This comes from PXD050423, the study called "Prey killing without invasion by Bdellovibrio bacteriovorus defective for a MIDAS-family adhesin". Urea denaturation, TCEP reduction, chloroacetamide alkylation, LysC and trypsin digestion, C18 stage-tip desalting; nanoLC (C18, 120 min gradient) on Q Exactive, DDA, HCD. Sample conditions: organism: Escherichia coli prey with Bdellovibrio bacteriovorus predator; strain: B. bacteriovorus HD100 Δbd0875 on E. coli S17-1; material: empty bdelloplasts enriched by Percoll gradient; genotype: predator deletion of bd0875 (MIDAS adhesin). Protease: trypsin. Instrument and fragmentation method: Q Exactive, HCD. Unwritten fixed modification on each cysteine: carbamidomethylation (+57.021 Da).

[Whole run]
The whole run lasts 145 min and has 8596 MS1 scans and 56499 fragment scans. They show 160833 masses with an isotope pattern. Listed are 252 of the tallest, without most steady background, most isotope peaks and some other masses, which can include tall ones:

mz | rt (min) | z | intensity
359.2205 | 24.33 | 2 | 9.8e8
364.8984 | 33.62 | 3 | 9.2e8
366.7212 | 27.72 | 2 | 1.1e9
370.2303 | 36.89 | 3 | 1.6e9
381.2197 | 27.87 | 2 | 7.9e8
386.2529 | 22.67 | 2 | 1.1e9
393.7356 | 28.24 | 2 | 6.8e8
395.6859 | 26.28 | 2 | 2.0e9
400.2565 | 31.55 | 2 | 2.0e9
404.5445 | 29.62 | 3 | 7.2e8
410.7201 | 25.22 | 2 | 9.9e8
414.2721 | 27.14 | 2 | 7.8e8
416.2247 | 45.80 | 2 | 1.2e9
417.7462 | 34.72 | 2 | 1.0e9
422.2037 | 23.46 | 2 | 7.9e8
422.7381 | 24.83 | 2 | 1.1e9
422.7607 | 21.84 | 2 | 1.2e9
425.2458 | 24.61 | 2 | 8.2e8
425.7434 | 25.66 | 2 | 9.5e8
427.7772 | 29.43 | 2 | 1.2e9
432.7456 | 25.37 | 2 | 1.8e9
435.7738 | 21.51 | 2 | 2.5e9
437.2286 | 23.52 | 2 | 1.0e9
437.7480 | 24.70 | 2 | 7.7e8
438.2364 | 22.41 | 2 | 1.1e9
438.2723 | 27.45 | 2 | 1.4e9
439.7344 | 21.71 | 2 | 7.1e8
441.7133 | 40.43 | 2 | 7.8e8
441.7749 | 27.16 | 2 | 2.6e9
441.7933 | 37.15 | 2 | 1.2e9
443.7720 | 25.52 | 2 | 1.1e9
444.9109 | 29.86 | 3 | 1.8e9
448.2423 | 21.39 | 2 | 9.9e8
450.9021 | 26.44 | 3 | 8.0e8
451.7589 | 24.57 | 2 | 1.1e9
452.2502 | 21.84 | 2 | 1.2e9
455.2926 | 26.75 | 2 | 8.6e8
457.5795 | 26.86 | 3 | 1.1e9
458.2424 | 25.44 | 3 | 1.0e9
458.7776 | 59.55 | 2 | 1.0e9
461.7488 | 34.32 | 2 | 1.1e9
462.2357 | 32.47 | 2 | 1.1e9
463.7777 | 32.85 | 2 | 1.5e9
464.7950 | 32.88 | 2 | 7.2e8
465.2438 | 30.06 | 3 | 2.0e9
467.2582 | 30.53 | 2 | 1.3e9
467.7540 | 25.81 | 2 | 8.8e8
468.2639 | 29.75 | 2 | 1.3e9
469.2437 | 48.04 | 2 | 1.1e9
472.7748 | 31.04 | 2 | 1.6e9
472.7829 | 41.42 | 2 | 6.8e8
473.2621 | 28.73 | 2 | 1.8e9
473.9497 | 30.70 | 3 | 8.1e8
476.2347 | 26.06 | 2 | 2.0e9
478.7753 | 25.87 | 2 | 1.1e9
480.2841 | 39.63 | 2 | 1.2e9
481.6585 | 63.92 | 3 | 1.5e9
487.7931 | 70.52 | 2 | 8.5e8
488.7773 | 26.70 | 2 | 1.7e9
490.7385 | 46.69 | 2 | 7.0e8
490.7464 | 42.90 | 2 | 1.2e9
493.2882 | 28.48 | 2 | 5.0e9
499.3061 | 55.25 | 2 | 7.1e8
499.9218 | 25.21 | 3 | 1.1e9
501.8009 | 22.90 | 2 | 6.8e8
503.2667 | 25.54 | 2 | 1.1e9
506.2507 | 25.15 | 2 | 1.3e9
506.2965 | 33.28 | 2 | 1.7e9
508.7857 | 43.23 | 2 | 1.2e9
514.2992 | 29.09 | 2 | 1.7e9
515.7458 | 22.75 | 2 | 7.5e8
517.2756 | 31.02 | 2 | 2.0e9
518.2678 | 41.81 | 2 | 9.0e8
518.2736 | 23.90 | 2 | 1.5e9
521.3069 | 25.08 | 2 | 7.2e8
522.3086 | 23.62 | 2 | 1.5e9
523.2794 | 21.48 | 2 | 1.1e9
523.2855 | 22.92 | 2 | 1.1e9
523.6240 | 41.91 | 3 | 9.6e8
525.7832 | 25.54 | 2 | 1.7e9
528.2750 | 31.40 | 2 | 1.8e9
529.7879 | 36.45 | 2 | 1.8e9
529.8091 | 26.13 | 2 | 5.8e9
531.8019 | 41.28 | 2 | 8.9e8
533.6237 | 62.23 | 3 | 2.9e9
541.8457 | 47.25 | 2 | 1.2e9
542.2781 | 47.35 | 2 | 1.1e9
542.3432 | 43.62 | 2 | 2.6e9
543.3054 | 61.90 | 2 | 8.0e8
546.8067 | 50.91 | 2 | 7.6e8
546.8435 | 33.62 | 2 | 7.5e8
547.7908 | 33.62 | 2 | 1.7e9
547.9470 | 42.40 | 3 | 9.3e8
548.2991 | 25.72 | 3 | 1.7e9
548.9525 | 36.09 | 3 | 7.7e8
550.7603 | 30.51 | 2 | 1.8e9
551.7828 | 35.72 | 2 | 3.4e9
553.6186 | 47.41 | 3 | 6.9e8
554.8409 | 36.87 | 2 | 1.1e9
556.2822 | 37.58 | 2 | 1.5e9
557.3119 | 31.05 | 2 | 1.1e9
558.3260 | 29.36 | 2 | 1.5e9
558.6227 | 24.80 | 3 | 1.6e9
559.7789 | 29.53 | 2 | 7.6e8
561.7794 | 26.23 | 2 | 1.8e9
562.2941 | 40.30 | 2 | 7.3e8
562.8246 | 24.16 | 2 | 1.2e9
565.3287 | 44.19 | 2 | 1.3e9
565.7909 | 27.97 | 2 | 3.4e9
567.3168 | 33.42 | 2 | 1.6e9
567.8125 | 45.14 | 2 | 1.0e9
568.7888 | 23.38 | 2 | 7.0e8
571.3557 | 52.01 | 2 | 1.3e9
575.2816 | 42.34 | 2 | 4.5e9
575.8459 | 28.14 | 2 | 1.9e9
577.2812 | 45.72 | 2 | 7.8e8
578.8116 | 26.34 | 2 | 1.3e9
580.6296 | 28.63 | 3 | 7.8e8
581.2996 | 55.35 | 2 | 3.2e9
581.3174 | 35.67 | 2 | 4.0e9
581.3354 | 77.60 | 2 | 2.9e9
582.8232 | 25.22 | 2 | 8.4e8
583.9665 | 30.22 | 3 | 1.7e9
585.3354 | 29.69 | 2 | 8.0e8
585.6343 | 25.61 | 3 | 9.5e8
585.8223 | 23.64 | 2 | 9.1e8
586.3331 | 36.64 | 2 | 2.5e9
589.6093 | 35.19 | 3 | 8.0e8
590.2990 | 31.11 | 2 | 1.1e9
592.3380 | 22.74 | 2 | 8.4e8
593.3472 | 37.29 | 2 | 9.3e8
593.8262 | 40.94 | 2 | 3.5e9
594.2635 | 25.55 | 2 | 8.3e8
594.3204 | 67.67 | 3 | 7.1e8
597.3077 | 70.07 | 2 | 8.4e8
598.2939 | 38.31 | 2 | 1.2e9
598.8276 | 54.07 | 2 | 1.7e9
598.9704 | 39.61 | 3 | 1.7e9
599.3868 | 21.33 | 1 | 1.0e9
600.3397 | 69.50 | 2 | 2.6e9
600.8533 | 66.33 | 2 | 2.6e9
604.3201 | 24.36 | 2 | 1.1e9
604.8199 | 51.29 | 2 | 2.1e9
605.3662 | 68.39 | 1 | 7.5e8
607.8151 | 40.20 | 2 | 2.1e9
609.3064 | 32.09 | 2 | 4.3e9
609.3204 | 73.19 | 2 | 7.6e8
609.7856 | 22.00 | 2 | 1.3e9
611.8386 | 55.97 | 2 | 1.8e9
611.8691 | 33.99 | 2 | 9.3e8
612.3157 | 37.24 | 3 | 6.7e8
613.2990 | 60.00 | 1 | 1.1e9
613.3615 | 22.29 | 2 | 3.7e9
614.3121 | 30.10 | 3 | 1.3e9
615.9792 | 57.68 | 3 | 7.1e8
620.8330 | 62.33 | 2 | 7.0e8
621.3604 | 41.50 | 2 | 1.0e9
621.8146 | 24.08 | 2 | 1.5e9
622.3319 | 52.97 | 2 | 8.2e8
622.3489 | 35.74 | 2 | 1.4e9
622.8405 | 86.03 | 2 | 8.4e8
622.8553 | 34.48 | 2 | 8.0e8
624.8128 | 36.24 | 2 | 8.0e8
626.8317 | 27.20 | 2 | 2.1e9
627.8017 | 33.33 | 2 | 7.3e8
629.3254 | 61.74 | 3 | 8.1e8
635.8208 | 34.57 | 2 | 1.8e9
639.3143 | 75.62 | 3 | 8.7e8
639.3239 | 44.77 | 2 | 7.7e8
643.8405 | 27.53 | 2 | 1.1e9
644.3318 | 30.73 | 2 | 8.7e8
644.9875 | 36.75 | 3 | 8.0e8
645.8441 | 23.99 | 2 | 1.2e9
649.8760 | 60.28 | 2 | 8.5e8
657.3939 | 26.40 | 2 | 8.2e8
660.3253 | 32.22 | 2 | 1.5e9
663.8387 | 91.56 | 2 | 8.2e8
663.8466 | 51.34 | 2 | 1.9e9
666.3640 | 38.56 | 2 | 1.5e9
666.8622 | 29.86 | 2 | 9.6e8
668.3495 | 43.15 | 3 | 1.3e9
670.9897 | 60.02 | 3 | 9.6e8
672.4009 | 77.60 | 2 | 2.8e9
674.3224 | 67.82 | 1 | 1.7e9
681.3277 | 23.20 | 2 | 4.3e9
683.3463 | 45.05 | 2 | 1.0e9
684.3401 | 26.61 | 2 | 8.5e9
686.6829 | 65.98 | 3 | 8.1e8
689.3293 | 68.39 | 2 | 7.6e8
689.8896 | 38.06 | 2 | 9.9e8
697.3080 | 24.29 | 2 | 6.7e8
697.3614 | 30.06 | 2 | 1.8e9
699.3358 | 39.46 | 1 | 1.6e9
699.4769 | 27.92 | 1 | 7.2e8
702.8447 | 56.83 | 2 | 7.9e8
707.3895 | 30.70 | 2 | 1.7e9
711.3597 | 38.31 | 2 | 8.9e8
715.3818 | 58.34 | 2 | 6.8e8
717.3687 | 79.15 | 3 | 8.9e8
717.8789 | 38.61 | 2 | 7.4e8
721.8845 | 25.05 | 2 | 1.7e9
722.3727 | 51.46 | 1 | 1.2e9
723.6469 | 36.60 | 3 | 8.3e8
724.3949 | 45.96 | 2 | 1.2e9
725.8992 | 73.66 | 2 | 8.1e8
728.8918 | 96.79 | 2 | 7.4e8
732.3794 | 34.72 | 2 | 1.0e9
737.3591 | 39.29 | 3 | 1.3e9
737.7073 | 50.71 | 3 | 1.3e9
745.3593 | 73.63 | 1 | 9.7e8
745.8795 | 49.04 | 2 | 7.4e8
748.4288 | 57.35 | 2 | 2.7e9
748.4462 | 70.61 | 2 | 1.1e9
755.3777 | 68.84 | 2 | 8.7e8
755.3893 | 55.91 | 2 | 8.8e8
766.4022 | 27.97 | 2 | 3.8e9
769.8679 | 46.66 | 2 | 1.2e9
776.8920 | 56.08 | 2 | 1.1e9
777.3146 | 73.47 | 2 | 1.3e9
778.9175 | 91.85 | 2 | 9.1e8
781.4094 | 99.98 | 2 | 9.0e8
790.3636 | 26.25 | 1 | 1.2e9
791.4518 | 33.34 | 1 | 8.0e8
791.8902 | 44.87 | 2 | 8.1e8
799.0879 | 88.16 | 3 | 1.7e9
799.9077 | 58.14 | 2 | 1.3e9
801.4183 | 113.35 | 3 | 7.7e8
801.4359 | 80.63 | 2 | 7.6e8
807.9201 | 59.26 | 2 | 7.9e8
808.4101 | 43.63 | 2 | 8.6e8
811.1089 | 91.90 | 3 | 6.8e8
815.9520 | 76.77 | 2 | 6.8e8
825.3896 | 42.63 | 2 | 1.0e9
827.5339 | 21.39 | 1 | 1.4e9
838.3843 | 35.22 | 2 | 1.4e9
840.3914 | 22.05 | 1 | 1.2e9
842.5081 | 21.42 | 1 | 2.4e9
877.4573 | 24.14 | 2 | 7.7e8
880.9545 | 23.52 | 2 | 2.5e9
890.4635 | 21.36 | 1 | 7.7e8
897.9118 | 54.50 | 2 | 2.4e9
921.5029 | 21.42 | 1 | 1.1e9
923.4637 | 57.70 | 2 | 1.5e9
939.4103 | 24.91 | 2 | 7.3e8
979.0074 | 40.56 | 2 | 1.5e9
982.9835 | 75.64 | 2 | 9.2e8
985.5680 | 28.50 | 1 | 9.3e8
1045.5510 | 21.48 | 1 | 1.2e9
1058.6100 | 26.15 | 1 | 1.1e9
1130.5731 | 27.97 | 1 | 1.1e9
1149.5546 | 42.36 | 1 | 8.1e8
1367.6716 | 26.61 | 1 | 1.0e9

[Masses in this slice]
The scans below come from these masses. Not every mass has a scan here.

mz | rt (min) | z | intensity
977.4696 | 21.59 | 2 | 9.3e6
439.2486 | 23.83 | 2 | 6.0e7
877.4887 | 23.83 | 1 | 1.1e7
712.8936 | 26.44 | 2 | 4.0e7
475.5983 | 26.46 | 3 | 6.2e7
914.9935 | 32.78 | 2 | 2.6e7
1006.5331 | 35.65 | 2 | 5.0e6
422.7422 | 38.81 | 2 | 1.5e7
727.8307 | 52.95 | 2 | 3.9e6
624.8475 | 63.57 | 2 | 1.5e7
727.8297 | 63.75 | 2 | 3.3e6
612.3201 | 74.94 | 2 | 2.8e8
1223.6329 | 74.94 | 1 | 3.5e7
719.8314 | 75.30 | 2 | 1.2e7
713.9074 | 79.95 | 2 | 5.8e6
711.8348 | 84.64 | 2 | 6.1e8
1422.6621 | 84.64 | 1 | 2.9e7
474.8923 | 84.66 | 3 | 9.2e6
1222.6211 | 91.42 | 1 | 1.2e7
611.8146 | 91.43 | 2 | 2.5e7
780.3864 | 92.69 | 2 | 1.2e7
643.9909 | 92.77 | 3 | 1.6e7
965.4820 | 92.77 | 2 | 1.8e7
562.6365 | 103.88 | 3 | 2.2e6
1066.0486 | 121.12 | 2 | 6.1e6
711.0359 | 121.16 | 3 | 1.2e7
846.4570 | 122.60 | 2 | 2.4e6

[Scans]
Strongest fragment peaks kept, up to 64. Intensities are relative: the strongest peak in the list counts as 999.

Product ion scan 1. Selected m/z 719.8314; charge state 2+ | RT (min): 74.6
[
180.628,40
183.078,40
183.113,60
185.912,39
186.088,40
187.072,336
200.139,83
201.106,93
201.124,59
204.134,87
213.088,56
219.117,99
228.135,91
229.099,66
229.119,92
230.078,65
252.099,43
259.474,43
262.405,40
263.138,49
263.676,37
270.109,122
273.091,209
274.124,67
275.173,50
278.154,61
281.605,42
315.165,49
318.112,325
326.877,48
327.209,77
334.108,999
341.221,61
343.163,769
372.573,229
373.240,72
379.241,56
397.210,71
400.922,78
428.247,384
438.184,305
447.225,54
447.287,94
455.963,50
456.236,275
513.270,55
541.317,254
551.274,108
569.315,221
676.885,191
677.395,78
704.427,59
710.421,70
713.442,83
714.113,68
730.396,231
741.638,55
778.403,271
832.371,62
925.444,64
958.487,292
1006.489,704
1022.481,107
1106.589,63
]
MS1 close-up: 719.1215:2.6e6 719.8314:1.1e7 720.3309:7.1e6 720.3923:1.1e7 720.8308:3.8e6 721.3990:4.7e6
Assignment: DAM[Oxidation]VPMGGLLCMK
Match confidence: highly likely
Fragment annotation: 278.154 -> y2; 438.184 -> y3; 551.274 -> y4; 778.403 -> y7; 1006.489 -> y9; 187.072 -> b2; 334.108 -> b3; 270.109 -> b3-CH4SO; 228.135 -> int. GGL; 341.221 -> int. GGLL; 569.315 -> int. PMGGLL

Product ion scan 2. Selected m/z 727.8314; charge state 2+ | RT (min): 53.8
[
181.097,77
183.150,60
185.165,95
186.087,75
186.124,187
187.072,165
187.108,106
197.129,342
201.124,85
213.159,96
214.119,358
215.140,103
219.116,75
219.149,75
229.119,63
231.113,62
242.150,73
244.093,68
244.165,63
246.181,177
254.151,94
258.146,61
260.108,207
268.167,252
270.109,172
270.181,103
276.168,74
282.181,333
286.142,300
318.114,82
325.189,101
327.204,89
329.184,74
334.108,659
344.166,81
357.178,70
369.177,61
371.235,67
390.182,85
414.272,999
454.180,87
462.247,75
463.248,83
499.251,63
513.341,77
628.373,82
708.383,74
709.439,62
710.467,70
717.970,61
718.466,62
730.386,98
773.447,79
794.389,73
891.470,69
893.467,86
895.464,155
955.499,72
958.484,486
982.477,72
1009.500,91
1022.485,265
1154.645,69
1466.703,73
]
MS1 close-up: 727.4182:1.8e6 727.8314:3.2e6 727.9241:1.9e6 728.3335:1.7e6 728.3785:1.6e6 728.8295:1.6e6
Relative to scan 1, the neutral mass is about 16.00 Da heavier. Recurring here: scan 1's b2 and b3. Moved by the same mass: scan 1's y3 to 454.180, y7 to 794.389, y9 to 1022.485.
Assignment: DAM[Oxidation]VPMGGLLCM[Oxidation]K
Match confidence: highly likely
Fragment annotation: 454.180 -> y3; 794.389 -> y7; 1022.485 -> y9; 187.072 -> b2; 334.108 -> b3; 390.182 -> y3-CH4SO; 958.484 -> y9-CH4SO; 270.109 -> b3-CH4SO; 369.177 -> b4-CH4SO

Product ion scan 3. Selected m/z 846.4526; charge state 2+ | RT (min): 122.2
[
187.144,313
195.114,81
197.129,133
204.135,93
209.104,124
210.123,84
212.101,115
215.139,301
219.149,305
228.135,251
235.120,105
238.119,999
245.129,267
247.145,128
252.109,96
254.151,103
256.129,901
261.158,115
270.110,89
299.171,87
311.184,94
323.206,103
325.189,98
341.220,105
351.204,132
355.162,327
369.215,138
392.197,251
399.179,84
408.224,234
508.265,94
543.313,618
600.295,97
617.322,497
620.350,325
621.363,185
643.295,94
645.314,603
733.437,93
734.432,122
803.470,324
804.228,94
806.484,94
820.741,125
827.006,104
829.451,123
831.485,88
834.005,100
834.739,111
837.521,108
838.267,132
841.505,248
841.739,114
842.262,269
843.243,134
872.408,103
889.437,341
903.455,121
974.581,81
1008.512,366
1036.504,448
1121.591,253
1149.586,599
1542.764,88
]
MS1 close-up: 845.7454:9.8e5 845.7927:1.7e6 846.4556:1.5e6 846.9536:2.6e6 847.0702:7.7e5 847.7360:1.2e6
Assignment: FVFNHPFFIPGTLGV
Match confidence: highly likely
Fragment annotation: 543.313 -> y6; 803.470 -> y8; 247.145 -> b2; 645.314 -> b5; 889.437 -> b7; 1036.504 -> b8; 1149.586 -> b9; 872.408 -> b7-NH3; 219.149 -> a2; 617.322 -> a5; 1008.512 -> a8; 1121.591 -> a9; 238.119 -> int. PGT-H2O; 256.129 -> int. PGT; 369.215 -> int. IPGT; 392.197 -> int. PFF; 399.179 -> int. FNH

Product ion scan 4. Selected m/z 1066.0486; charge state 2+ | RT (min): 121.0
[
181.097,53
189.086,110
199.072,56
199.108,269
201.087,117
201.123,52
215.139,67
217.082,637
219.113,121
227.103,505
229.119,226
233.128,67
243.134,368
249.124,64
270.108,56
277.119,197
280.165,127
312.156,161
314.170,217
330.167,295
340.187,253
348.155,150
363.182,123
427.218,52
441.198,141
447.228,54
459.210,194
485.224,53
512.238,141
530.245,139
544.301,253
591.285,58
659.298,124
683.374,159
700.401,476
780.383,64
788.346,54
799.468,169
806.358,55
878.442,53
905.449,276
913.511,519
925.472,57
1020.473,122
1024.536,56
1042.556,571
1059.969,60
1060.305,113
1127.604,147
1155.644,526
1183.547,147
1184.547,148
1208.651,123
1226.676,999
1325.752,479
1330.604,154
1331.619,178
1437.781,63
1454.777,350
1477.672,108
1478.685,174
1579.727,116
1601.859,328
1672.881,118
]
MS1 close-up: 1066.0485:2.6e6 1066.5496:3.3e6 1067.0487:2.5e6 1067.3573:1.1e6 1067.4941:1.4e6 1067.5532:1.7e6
Assignment: SELEAFEVALENVRPTVEV
Match confidence: almost certain
Fragment annotation: 544.301 -> y5; 700.401 -> y6; 799.468 -> y7; 913.511 -> y8; 1042.556 -> y9; 1155.644 -> y10; 1226.676 -> y11; 1325.752 -> y12; 1454.777 -> y13; 1601.859 -> y14; 1672.881 -> y15; 217.082 -> b2; 330.167 -> b3; 459.210 -> b4; 530.245 -> b5; 806.358 -> b7; 229.119 -> y2-H2O; 683.374 -> y6-NH3; 1024.536 -> y9-H2O; 199.072 -> b2-H2O; 312.156 -> b3-H2O; 441.198 -> b4-H2O; 512.238 -> b5-H2O; 659.298 -> b6-H2O; 788.346 -> b7-H2O; 189.086 -> a2; 181.097 -> int. PT-H2O; 199.108 -> int. PT; 201.087 -> int. EA; 201.123 -> int. TV; 215.139 -> int. EL-CO; 219.113 -> int. AF; 243.134 -> int. EL; 249.124 -> int. FE-CO; 277.119 -> int. FE; 314.170 -> int. LEA; 348.155 -> int. EAF; 427.218 -> int. PTVE; 447.228 -> int. AFEV

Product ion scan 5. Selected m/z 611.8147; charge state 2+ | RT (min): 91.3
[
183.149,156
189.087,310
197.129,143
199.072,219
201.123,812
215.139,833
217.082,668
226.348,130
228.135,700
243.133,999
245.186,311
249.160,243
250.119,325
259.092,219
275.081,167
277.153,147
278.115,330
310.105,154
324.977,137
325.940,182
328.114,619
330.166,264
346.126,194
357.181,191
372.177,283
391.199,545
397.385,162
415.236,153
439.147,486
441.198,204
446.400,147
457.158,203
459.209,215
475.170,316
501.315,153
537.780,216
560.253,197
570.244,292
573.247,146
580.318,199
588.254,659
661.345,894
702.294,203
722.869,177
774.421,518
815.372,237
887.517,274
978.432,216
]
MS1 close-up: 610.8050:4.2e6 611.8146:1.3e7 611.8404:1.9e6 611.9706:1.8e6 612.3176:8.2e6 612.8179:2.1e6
Assignment: IEESEINYLL
Match confidence: almost certain
Fragment annotation: 245.186 -> y2; 243.133 -> b2; 372.177 -> b3; 459.209 -> b4; 588.254 -> b5; 815.372 -> b7; 978.432 -> b8; 441.198 -> b4-H2O; 570.244 -> b5-H2O; 215.139 -> a2; 560.253 -> a5; 328.114 -> int. EES-H2O; 330.166 -> int. SEI; 346.126 -> int. EES; 391.199 -> int. INY; 475.170 -> int. EESE

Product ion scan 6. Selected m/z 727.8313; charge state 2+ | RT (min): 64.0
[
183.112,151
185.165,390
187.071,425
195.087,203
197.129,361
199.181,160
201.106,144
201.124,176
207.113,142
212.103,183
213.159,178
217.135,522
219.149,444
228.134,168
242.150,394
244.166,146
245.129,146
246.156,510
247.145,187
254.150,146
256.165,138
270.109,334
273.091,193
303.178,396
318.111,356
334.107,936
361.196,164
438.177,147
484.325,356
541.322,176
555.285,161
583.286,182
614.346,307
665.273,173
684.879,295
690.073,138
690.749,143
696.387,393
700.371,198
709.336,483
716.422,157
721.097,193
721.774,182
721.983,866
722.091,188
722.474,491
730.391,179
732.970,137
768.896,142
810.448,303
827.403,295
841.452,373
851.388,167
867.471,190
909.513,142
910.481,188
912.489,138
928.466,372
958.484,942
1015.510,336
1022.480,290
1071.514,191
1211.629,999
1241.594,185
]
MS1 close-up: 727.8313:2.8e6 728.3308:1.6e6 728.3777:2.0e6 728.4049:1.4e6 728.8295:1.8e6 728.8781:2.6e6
Same precursor as scan 2, but 10 min later. A modification may sit on another residue here, which would move the fragments between the two sites. Shared peaks include that scan's b2, b3 and y9.
Assignment: DAM[Oxidation]VPM[Oxidation]GGLLCMK
Match confidence: more likely than not
Runners-up: DAM[Oxidation]VPMGGLLCM[Oxidation]K [less likely]
Fragment annotation, assuming the first: 438.177 -> y3; 361.196 -> y6 2+; 1022.480 -> y9; 187.071 -> b2; 334.107 -> b3; 958.484 -> y9-CH4SO; 270.109 -> b3-CH4SO

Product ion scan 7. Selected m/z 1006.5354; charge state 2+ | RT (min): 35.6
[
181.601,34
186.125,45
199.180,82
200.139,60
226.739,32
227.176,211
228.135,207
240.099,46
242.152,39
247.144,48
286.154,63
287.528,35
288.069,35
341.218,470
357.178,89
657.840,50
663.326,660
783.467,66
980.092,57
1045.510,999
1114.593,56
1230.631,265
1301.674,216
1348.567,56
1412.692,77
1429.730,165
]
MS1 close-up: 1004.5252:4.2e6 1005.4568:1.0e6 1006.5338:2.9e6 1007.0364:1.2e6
Assignment: LLNLEQAGKPVADAASMQR
Match confidence: highly likely
Fragment annotation: 663.326 -> y6; 1045.510 -> y10; 1230.631 -> y12; 1301.674 -> y13; 1429.730 -> y14; 227.176 -> b2; 341.218 -> b3; 286.154 -> y2-NH3; 1412.692 -> y14-NH3; 199.180 -> a2; 186.125 -> int. GK; 200.139 -> int. LN-CO; 228.135 -> int. LN; 357.178 -> int. NLE

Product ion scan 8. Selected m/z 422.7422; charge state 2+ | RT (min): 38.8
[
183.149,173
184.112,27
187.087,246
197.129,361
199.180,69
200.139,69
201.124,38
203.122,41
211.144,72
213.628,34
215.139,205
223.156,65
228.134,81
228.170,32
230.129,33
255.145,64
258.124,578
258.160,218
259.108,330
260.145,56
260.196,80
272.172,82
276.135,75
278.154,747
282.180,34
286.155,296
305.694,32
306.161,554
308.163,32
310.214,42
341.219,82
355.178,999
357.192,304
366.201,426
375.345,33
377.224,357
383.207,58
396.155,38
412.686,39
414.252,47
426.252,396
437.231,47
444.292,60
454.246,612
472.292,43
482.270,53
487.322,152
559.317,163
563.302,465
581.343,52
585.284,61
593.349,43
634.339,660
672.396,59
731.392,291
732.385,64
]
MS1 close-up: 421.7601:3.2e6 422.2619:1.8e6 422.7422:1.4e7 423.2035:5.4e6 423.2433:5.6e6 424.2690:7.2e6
Assignment: LPAWVMK
Match confidence: almost certain
Fragment annotation: 278.154 -> y2; 377.224 -> y3; 563.302 -> y4; 634.339 -> y5; 731.392 -> y6; 366.201 -> y6 2+; 211.144 -> b2; 282.180 -> b3; 260.145 -> y2-H2O; 183.149 -> a2; 355.178 -> int. PAW; 357.192 -> int. AWV; 454.246 -> int. PAWV; 585.284 -> int. PAWVM

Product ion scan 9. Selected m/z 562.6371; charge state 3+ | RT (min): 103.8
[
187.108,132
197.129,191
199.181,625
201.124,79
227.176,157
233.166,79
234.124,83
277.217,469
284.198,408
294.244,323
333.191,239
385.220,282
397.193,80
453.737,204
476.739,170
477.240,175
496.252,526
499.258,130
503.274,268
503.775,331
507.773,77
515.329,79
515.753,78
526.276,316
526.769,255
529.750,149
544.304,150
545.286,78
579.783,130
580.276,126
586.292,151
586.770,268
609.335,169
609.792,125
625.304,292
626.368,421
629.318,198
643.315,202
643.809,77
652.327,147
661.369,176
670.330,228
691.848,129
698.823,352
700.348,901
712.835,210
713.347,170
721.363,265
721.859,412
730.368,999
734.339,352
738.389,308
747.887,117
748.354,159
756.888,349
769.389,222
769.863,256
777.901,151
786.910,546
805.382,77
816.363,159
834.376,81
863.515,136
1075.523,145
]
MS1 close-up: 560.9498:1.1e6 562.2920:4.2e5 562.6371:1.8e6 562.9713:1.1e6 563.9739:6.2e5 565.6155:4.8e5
Assignment: no peptide assigned

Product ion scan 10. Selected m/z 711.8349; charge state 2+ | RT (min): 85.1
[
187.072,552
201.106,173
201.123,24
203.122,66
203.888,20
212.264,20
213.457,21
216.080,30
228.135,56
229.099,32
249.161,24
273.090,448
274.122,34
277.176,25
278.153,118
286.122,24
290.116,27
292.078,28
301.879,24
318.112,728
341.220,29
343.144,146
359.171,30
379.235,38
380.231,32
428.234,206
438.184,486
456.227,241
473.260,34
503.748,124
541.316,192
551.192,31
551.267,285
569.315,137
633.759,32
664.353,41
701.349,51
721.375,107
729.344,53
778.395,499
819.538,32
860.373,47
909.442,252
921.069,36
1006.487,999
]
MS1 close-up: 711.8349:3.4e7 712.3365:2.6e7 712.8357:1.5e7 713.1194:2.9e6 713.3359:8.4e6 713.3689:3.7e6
Against scan 1, the neutral mass is about 15.99 Da lighter. The peaks in common include that scan's b2, y2, y3, y4, y7 and y9. Shifted by that mass: scan 1's b3 to 318.112.
Assignment: DAMVPMGGLLCMK
Match confidence: almost certain
Fragment annotation: 278.153 -> y2; 438.184 -> y3; 551.267 -> y4; 664.353 -> y5; 721.375 -> y6; 778.395 -> y7; 909.442 -> y8; 1006.487 -> y9; 503.748 -> y9 2+; 187.072 -> b2; 318.112 -> b3; 290.116 -> a3; 201.106 -> int. PM-CO; 228.135 -> int. GGL; 229.099 -> int. PM; 274.122 -> int. LC; 286.122 -> int. PMG; 292.078 -> int. CM; 341.220 -> int. GGLL; 343.144 -> int. PMGG; 456.227 -> int. PMGGL; 569.315 -> int. PMGGLL

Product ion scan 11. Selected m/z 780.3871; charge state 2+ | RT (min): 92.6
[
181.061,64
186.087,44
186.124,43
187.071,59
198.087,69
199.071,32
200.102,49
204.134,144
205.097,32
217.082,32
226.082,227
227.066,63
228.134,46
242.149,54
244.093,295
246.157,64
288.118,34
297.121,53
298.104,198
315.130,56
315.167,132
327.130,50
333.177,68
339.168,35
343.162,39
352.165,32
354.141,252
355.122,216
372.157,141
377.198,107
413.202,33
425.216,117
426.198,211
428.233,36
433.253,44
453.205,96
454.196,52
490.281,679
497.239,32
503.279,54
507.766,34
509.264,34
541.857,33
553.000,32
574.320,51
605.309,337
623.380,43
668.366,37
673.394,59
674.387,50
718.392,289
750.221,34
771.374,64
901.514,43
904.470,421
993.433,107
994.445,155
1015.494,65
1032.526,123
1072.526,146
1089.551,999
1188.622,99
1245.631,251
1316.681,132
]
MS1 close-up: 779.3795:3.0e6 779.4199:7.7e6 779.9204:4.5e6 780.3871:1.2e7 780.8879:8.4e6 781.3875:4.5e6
Assignment: QDAGVGQWIDLMAR
Match confidence: almost certain
Fragment annotation: 246.157 -> y2; 377.198 -> y3; 490.281 -> y4; 605.309 -> y5; 718.392 -> y6; 904.470 -> y7; 1032.526 -> y8; 1089.551 -> y9; 1188.622 -> y10; 1245.631 -> y11; 1316.681 -> y12; 244.093 -> b2; 315.130 -> b3; 507.766 -> y8-H2O 2+; 1072.526 -> y9-NH3; 226.082 -> b2-H2O; 227.066 -> b2-NH3; 297.121 -> b3-H2O; 298.104 -> b3-NH3; 354.141 -> b4-H2O; 355.122 -> b4-NH3; 453.205 -> b5-H2O; 454.196 -> b5-NH3; 771.374 -> p-H2O 2+; 186.087 -> int. GQ; 187.071 -> int. DA; 228.134 -> int. AGV; 343.162 -> int. DAGV; 428.233 -> int. QWI

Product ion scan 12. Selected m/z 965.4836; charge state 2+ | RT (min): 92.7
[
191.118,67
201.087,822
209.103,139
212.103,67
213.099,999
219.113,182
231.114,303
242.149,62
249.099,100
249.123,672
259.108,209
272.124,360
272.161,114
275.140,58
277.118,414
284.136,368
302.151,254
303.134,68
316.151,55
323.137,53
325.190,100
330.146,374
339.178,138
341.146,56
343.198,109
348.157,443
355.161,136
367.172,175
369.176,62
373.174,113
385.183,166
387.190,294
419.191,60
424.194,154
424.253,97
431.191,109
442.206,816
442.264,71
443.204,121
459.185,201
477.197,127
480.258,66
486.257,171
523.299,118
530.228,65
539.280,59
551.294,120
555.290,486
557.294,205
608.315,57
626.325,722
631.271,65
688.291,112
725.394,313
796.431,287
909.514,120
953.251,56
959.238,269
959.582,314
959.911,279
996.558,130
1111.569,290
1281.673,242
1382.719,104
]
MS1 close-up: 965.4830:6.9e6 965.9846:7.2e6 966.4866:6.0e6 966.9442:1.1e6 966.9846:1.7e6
Assignment: EFAEATGIDSLAVAIGTAHG
Match confidence: almost certain
Fragment annotation: 213.099 -> y2; 284.136 -> y3; 385.183 -> y4; 442.206 -> y5; 555.290 -> y6; 626.325 -> y7; 725.394 -> y8; 796.431 -> y9; 909.514 -> y10; 996.558 -> y11; 1111.569 -> y12; 1281.673 -> y14; 1382.719 -> y15; 277.118 -> b2; 348.157 -> b3; 477.197 -> b4; 367.172 -> y4-H2O; 424.194 -> y5-H2O; 608.315 -> y7-H2O; 259.108 -> b2-H2O; 330.146 -> b3-H2O; 459.185 -> b4-H2O; 530.228 -> b5-H2O; 631.271 -> b6-H2O; 688.291 -> b7-H2O; 249.123 -> a2; 191.118 -> int. FA-CO; 201.087 -> int. AE; 209.103 -> int. AH; 219.113 -> int. FA; 242.149 -> int. AVA; 272.124 -> int. AEA; 272.161 -> int. TGI; 316.151 -> int. IDS; 343.198 -> int. ATGI; 373.174 -> int. AEAT; 387.190 -> int. TGID; 419.191 -> int. FAEA

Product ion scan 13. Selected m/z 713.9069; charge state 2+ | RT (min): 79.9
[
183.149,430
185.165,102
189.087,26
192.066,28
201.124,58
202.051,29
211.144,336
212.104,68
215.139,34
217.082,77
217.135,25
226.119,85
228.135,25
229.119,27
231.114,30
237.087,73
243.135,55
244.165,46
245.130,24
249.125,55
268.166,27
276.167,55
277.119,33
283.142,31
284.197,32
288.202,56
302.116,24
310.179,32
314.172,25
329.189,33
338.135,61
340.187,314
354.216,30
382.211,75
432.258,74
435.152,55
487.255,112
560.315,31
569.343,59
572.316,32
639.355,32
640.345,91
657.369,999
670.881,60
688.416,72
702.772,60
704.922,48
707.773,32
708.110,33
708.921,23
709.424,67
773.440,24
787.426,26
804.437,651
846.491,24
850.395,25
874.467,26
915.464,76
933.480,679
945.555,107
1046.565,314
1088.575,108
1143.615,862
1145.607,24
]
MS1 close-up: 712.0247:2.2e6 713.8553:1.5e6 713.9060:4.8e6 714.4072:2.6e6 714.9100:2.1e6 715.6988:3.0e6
Assignment: GILPLEFPQGVTR
Match confidence: almost certain
Fragment annotation: 276.167 -> y2; 432.258 -> y4; 560.315 -> y5; 657.369 -> y6; 329.189 -> y6 2+; 804.437 -> y7; 933.480 -> y8; 1046.565 -> y9; 1143.615 -> y10; 572.316 -> y10 2+; 284.197 -> b3; 639.355 -> y6-H2O; 640.345 -> y6-NH3; 915.464 -> y8-H2O; 183.149 -> int. LP-CO; 201.124 -> int. VT; 211.144 -> int. LP; 215.139 -> int. LE-CO; 217.135 -> int. FP-CO; 226.119 -> int. PQ; 243.135 -> int. LE; 245.130 -> int. FP; 249.125 -> int. EF-CO; 277.119 -> int. EF; 283.142 -> int. PQG; 340.187 -> int. PLE; 382.211 -> int. PQGV; 487.255 -> int. PLEF

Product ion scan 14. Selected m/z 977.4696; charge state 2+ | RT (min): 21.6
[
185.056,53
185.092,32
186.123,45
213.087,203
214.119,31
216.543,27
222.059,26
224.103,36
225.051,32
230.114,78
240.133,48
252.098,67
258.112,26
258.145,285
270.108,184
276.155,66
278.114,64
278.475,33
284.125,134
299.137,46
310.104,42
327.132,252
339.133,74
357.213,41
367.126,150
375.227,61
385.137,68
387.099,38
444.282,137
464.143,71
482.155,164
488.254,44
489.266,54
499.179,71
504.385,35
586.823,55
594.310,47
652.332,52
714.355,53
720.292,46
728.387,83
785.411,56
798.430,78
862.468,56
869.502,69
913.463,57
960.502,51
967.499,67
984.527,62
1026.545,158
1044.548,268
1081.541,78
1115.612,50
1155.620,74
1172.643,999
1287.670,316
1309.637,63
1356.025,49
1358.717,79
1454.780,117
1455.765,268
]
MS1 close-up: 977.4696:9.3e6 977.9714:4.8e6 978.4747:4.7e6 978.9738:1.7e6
Assignment: DGPDNPAN[Deamidated]GPRPLYNVEK
Match confidence: almost certain
Fragment annotation: 276.155 -> y2; 375.227 -> y3; 489.266 -> y4; 652.332 -> y5; 862.468 -> y7; 1115.612 -> y9; 1172.643 -> y10; 586.823 -> y10 2+; 1287.670 -> y11; 1358.717 -> y12; 1455.765 -> y13; 728.387 -> y13 2+; 785.411 -> y14 2+; 270.108 -> b3; 385.137 -> b4; 499.179 -> b5; 258.145 -> y2-H2O; 357.213 -> y3-H2O; 1155.620 -> y10-NH3; 252.098 -> b3-H2O; 367.126 -> b4-H2O; 482.155 -> b5-NH3; 185.092 -> int. PD-CO; 186.123 -> int. NV-CO; 213.087 -> int. PD; 214.119 -> int. NV; 278.114 -> int. YN; 284.125 -> int. PAN[Deamidated]; 327.132 -> int. PDN; 488.254 -> int. PLYN

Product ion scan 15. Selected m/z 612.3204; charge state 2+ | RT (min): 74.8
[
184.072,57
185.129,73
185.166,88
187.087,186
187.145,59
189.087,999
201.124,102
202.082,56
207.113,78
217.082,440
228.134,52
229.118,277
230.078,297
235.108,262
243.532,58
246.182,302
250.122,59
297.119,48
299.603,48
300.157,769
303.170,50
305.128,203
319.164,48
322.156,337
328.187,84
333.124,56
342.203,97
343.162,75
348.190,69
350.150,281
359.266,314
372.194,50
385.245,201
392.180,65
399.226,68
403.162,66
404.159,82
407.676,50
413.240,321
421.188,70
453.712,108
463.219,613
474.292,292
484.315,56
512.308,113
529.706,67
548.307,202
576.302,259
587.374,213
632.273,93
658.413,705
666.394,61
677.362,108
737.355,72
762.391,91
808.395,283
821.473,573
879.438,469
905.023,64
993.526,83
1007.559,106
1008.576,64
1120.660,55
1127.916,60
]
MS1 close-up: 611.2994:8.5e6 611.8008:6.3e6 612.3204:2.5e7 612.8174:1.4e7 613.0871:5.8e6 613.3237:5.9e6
Assignment: SEWYALDLVK
Match confidence: almost certain
Fragment annotation: 246.182 -> y2; 359.266 -> y3; 474.292 -> y4; 587.374 -> y5; 658.413 -> y6; 821.473 -> y7; 1007.559 -> y8; 217.082 -> b2; 403.162 -> b3; 189.087 -> a2; 300.157 -> int. ALD; 328.187 -> int. DLV; 342.203 -> int. LDL; 348.190 -> int. YAL; 413.240 -> int. ALDL; 421.188 -> int. WYA; 463.219 -> int. YALD

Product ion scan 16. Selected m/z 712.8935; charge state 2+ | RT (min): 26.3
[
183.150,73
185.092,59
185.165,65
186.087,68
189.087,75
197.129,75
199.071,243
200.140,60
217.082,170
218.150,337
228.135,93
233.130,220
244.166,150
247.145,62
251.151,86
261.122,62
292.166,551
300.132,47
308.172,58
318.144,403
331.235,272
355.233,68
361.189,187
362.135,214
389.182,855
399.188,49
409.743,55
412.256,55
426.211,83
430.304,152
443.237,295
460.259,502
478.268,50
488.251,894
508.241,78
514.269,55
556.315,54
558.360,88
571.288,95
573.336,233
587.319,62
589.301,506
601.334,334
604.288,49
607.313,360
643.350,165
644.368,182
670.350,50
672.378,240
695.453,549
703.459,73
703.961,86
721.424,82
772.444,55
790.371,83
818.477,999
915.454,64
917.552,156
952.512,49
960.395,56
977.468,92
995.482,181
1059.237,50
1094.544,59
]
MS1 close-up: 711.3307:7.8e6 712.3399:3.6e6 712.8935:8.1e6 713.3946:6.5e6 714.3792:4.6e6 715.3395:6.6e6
Assignment: ESYKVPYGAVLAK
Match confidence: almost certain
Fragment annotation: 218.150 -> y2; 331.235 -> y3; 430.304 -> y4; 558.360 -> y6; 721.424 -> y7; 818.477 -> y8; 409.743 -> y8 2+; 917.552 -> y9; 217.082 -> b2; 508.241 -> b4; 607.313 -> b5; 995.482 -> b9; 1094.544 -> b10; 200.140 -> y2-H2O; 199.071 -> b2-H2O; 362.135 -> b3-H2O; 589.301 -> b5-H2O; 977.468 -> b9-H2O; 189.087 -> a2; 228.135 -> int. GAV; 318.144 -> int. PYG; 355.233 -> int. AVLA; 389.182 -> int. PYGA; 478.268 -> int. SYKV; 488.251 -> int. PYGAV; 601.334 -> int. PYGAVL

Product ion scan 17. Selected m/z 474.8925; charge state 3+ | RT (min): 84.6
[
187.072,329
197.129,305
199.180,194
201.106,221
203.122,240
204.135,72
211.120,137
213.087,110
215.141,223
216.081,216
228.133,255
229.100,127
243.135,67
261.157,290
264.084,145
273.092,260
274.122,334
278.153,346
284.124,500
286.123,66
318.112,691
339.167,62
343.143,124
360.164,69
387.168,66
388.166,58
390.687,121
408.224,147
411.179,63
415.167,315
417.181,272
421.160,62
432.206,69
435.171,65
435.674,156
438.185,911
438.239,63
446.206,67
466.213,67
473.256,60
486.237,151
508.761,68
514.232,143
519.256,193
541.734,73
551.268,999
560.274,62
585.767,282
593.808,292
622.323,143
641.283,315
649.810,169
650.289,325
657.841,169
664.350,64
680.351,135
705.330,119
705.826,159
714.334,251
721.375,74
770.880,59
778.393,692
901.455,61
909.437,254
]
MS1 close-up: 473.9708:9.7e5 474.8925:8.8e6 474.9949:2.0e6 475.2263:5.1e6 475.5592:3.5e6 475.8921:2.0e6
Same neutral mass as scan 10, at another charge and at about the same time. The peaks in common include that scan's b3, y2, y3, y4, y5, y6, y7 and y8.
Assignment: DAMVPMGGLLCMK
Match confidence: almost certain
Fragment annotation: 278.153 -> y2; 438.185 -> y3; 551.268 -> y4; 664.350 -> y5; 721.375 -> y6; 778.393 -> y7; 909.437 -> y8; 187.072 -> b2; 318.112 -> b3; 417.181 -> b4; 514.232 -> b5; 421.160 -> y3-NH3; 486.237 -> a5; 228.133 -> int. GGL; 286.123 -> int. PMG; 343.143 -> int. PMGG

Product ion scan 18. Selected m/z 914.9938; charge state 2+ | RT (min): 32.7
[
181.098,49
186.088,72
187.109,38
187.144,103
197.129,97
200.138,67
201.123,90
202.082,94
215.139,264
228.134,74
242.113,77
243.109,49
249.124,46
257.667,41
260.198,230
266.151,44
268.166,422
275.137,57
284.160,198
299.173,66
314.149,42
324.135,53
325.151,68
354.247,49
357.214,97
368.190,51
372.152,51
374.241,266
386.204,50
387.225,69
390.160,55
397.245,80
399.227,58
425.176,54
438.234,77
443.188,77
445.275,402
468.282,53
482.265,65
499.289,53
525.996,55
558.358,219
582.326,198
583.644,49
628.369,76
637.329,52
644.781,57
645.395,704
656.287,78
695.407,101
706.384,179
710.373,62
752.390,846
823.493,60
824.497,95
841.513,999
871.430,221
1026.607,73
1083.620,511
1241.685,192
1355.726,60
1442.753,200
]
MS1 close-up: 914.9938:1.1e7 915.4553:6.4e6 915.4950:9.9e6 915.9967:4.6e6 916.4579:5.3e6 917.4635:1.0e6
Assignment: ATITSNSAGGQPVSLANLK
Match confidence: almost certain
Fragment annotation: 260.198 -> y2; 374.241 -> y3; 445.275 -> y4; 558.358 -> y5; 645.395 -> y6; 841.513 -> y8; 1026.607 -> y10; 1083.620 -> y11; 1241.685 -> y13; 1355.726 -> y14; 1442.753 -> y15; 387.225 -> b4; 357.214 -> y3-NH3; 628.369 -> y6-NH3; 823.493 -> y8-H2O; 824.497 -> y8-NH3; 268.166 -> b3-H2O; 186.088 -> int. GQ; 187.109 -> int. VS; 187.144 -> int. TI-CO; 197.129 -> int. PV; 200.138 -> int. NL-CO; 201.123 -> int. SL; 202.082 -> int. SN; 215.139 -> int. TI; 228.134 -> int. NL; 243.109 -> int. GGQ; 266.151 -> int. PVS-H2O; 284.160 -> int. PVS; 299.173 -> int. LAN; 314.149 -> int. AGGQ; 386.204 -> int. SLAN; 390.160 -> int. TSNS; 397.245 -> int. PVSL; 468.282 -> int. PVSLA; 582.326 -> int. PVSLAN

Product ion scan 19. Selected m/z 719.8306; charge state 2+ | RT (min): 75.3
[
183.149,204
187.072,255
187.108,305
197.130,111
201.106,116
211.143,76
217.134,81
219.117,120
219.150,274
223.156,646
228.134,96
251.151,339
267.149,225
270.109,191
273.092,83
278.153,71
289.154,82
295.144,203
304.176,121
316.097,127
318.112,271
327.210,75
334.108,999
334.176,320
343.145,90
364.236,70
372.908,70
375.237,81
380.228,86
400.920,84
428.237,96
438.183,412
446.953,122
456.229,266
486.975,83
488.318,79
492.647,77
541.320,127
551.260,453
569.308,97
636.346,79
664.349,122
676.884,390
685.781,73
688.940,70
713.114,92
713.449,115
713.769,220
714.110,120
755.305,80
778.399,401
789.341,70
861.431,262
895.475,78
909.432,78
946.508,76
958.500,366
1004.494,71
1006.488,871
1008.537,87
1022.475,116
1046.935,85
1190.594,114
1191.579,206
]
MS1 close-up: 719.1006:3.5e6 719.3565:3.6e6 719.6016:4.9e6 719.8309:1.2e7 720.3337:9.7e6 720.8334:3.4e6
Same precursor as scan 1. Recurring here: scan 1's b2, b3, y2, y3, y4, y7 and y9.
Assignment: DAM[Oxidation]VPMGGLLCMK
Match confidence: almost certain
Fragment annotation: 278.153 -> y2; 438.183 -> y3; 551.260 -> y4; 664.349 -> y5; 778.399 -> y7; 909.432 -> y8; 1006.488 -> y9; 187.072 -> b2; 334.108 -> b3; 270.109 -> b3-CH4SO; 316.097 -> b3-H2O; 228.134 -> int. GGL; 343.145 -> int. PMGG; 456.229 -> int. PMGGL; 569.308 -> int. PMGGLL

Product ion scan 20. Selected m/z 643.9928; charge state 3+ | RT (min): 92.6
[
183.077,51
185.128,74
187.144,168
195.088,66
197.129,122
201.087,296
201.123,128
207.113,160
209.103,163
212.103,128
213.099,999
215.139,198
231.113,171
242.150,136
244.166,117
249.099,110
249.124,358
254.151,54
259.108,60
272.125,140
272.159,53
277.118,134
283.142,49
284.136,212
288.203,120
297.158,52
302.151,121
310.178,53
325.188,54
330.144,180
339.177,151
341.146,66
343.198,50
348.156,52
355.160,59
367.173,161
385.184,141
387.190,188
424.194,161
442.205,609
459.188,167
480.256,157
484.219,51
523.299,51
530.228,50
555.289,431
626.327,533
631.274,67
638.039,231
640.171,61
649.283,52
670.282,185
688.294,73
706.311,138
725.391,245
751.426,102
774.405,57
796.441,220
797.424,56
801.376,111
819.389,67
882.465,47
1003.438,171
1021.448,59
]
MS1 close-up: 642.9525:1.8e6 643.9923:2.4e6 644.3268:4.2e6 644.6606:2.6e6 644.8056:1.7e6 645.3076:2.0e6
The same neutral mass as scan 12, at another charge and at about the same time. Recurring here: scan 12's b3, y2, y3, y4, y5, y6, y7 and y8.
Assignment: EFAEATGIDSLAVAIGTAHG
Match confidence: almost certain
Fragment annotation: 213.099 -> y2; 284.136 -> y3; 385.184 -> y4; 442.205 -> y5; 555.289 -> y6; 626.327 -> y7; 725.391 -> y8; 277.118 -> b2; 348.156 -> b3; 649.283 -> b6; 706.311 -> b7; 819.389 -> b8; 1021.448 -> b10; 195.088 -> y2-H2O; 367.173 -> y4-H2O; 424.194 -> y5-H2O; 259.108 -> b2-H2O; 330.144 -> b3-H2O; 459.188 -> b4-H2O; 530.228 -> b5-H2O; 631.274 -> b6-H2O; 688.294 -> b7-H2O; 801.376 -> b8-H2O; 1003.438 -> b10-H2O; 249.124 -> a2; 183.077 -> int. AE-H2O; 185.128 -> int. LA; 201.087 -> int. AE; 201.123 -> int. SL; 209.103 -> int. AH; 242.150 -> int. AVA; 254.151 -> int. TGI-H2O; 272.125 -> int. AEA; 272.159 -> int. TGI; 343.198 -> int. ATGI; 387.190 -> int. TGID

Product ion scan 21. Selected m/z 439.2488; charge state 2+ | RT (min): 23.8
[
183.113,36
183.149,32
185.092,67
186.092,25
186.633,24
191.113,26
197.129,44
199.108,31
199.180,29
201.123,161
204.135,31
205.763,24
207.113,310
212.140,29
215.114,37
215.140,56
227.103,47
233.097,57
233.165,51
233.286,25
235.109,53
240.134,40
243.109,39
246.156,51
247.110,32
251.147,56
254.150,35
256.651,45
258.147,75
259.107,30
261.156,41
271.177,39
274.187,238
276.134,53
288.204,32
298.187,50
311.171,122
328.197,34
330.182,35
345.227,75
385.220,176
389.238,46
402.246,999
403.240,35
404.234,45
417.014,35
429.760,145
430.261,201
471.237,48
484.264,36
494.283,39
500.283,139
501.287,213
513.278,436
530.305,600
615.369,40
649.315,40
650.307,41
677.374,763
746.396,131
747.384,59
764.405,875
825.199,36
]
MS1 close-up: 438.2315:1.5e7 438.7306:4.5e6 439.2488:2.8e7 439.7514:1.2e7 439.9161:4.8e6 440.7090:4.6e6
Assignment: LSFAGNLR
Match confidence: almost certain
Fragment annotation: 288.204 -> y2; 402.246 -> y3; 530.305 -> y5; 677.374 -> y6; 764.405 -> y7; 201.123 -> b2; 271.177 -> y2-NH3; 385.220 -> y3-NH3; 513.278 -> y5-NH3; 746.396 -> y7-H2O; 747.384 -> y7-NH3; 183.113 -> b2-H2O; 330.182 -> b3-H2O; 207.113 -> int. SF-CO; 235.109 -> int. SF; 243.109 -> int. AGN; 276.134 -> int. FAG

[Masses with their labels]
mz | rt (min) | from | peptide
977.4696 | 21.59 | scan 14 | DGPDNPAN[Deamidated]GPRPLYNVEK
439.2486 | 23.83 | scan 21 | LSFAGNLR
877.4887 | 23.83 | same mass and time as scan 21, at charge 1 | LSFAGNLR
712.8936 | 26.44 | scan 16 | ESYKVPYGAVLAK
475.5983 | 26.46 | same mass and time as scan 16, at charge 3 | ESYKVPYGAVLAK
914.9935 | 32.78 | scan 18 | ATITSNSAGGQPVSLANLK
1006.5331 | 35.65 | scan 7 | LLNLEQAGKPVADAASMQR
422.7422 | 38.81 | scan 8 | LPAWVMK
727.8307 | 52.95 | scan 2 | DAM[Oxidation]VPMGGLLCM[Oxidation]K
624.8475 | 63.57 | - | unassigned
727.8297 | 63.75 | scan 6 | DAM[Oxidation]VPM[Oxidation]GGLLCMK (site uncertain)
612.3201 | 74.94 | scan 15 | SEWYALDLVK
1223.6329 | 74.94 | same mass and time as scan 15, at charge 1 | SEWYALDLVK
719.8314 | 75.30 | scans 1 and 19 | DAM[Oxidation]VPMGGLLCMK
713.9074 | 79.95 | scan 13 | GILPLEFPQGVTR
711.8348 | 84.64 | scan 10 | DAMVPMGGLLCMK
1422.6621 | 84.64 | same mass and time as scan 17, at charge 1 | DAMVPMGGLLCMK
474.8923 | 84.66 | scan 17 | DAMVPMGGLLCMK
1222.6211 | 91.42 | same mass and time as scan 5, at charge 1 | IEESEINYLL
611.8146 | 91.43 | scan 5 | IEESEINYLL
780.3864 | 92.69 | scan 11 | QDAGVGQWIDLMAR
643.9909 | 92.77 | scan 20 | EFAEATGIDSLAVAIGTAHG
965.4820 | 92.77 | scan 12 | EFAEATGIDSLAVAIGTAHG
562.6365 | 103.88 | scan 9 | unassigned
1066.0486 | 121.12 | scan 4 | SELEAFEVALENVRPTVEV
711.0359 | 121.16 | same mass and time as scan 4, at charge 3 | SELEAFEVALENVRPTVEV
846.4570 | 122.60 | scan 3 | FVFNHPFFIPGTLGV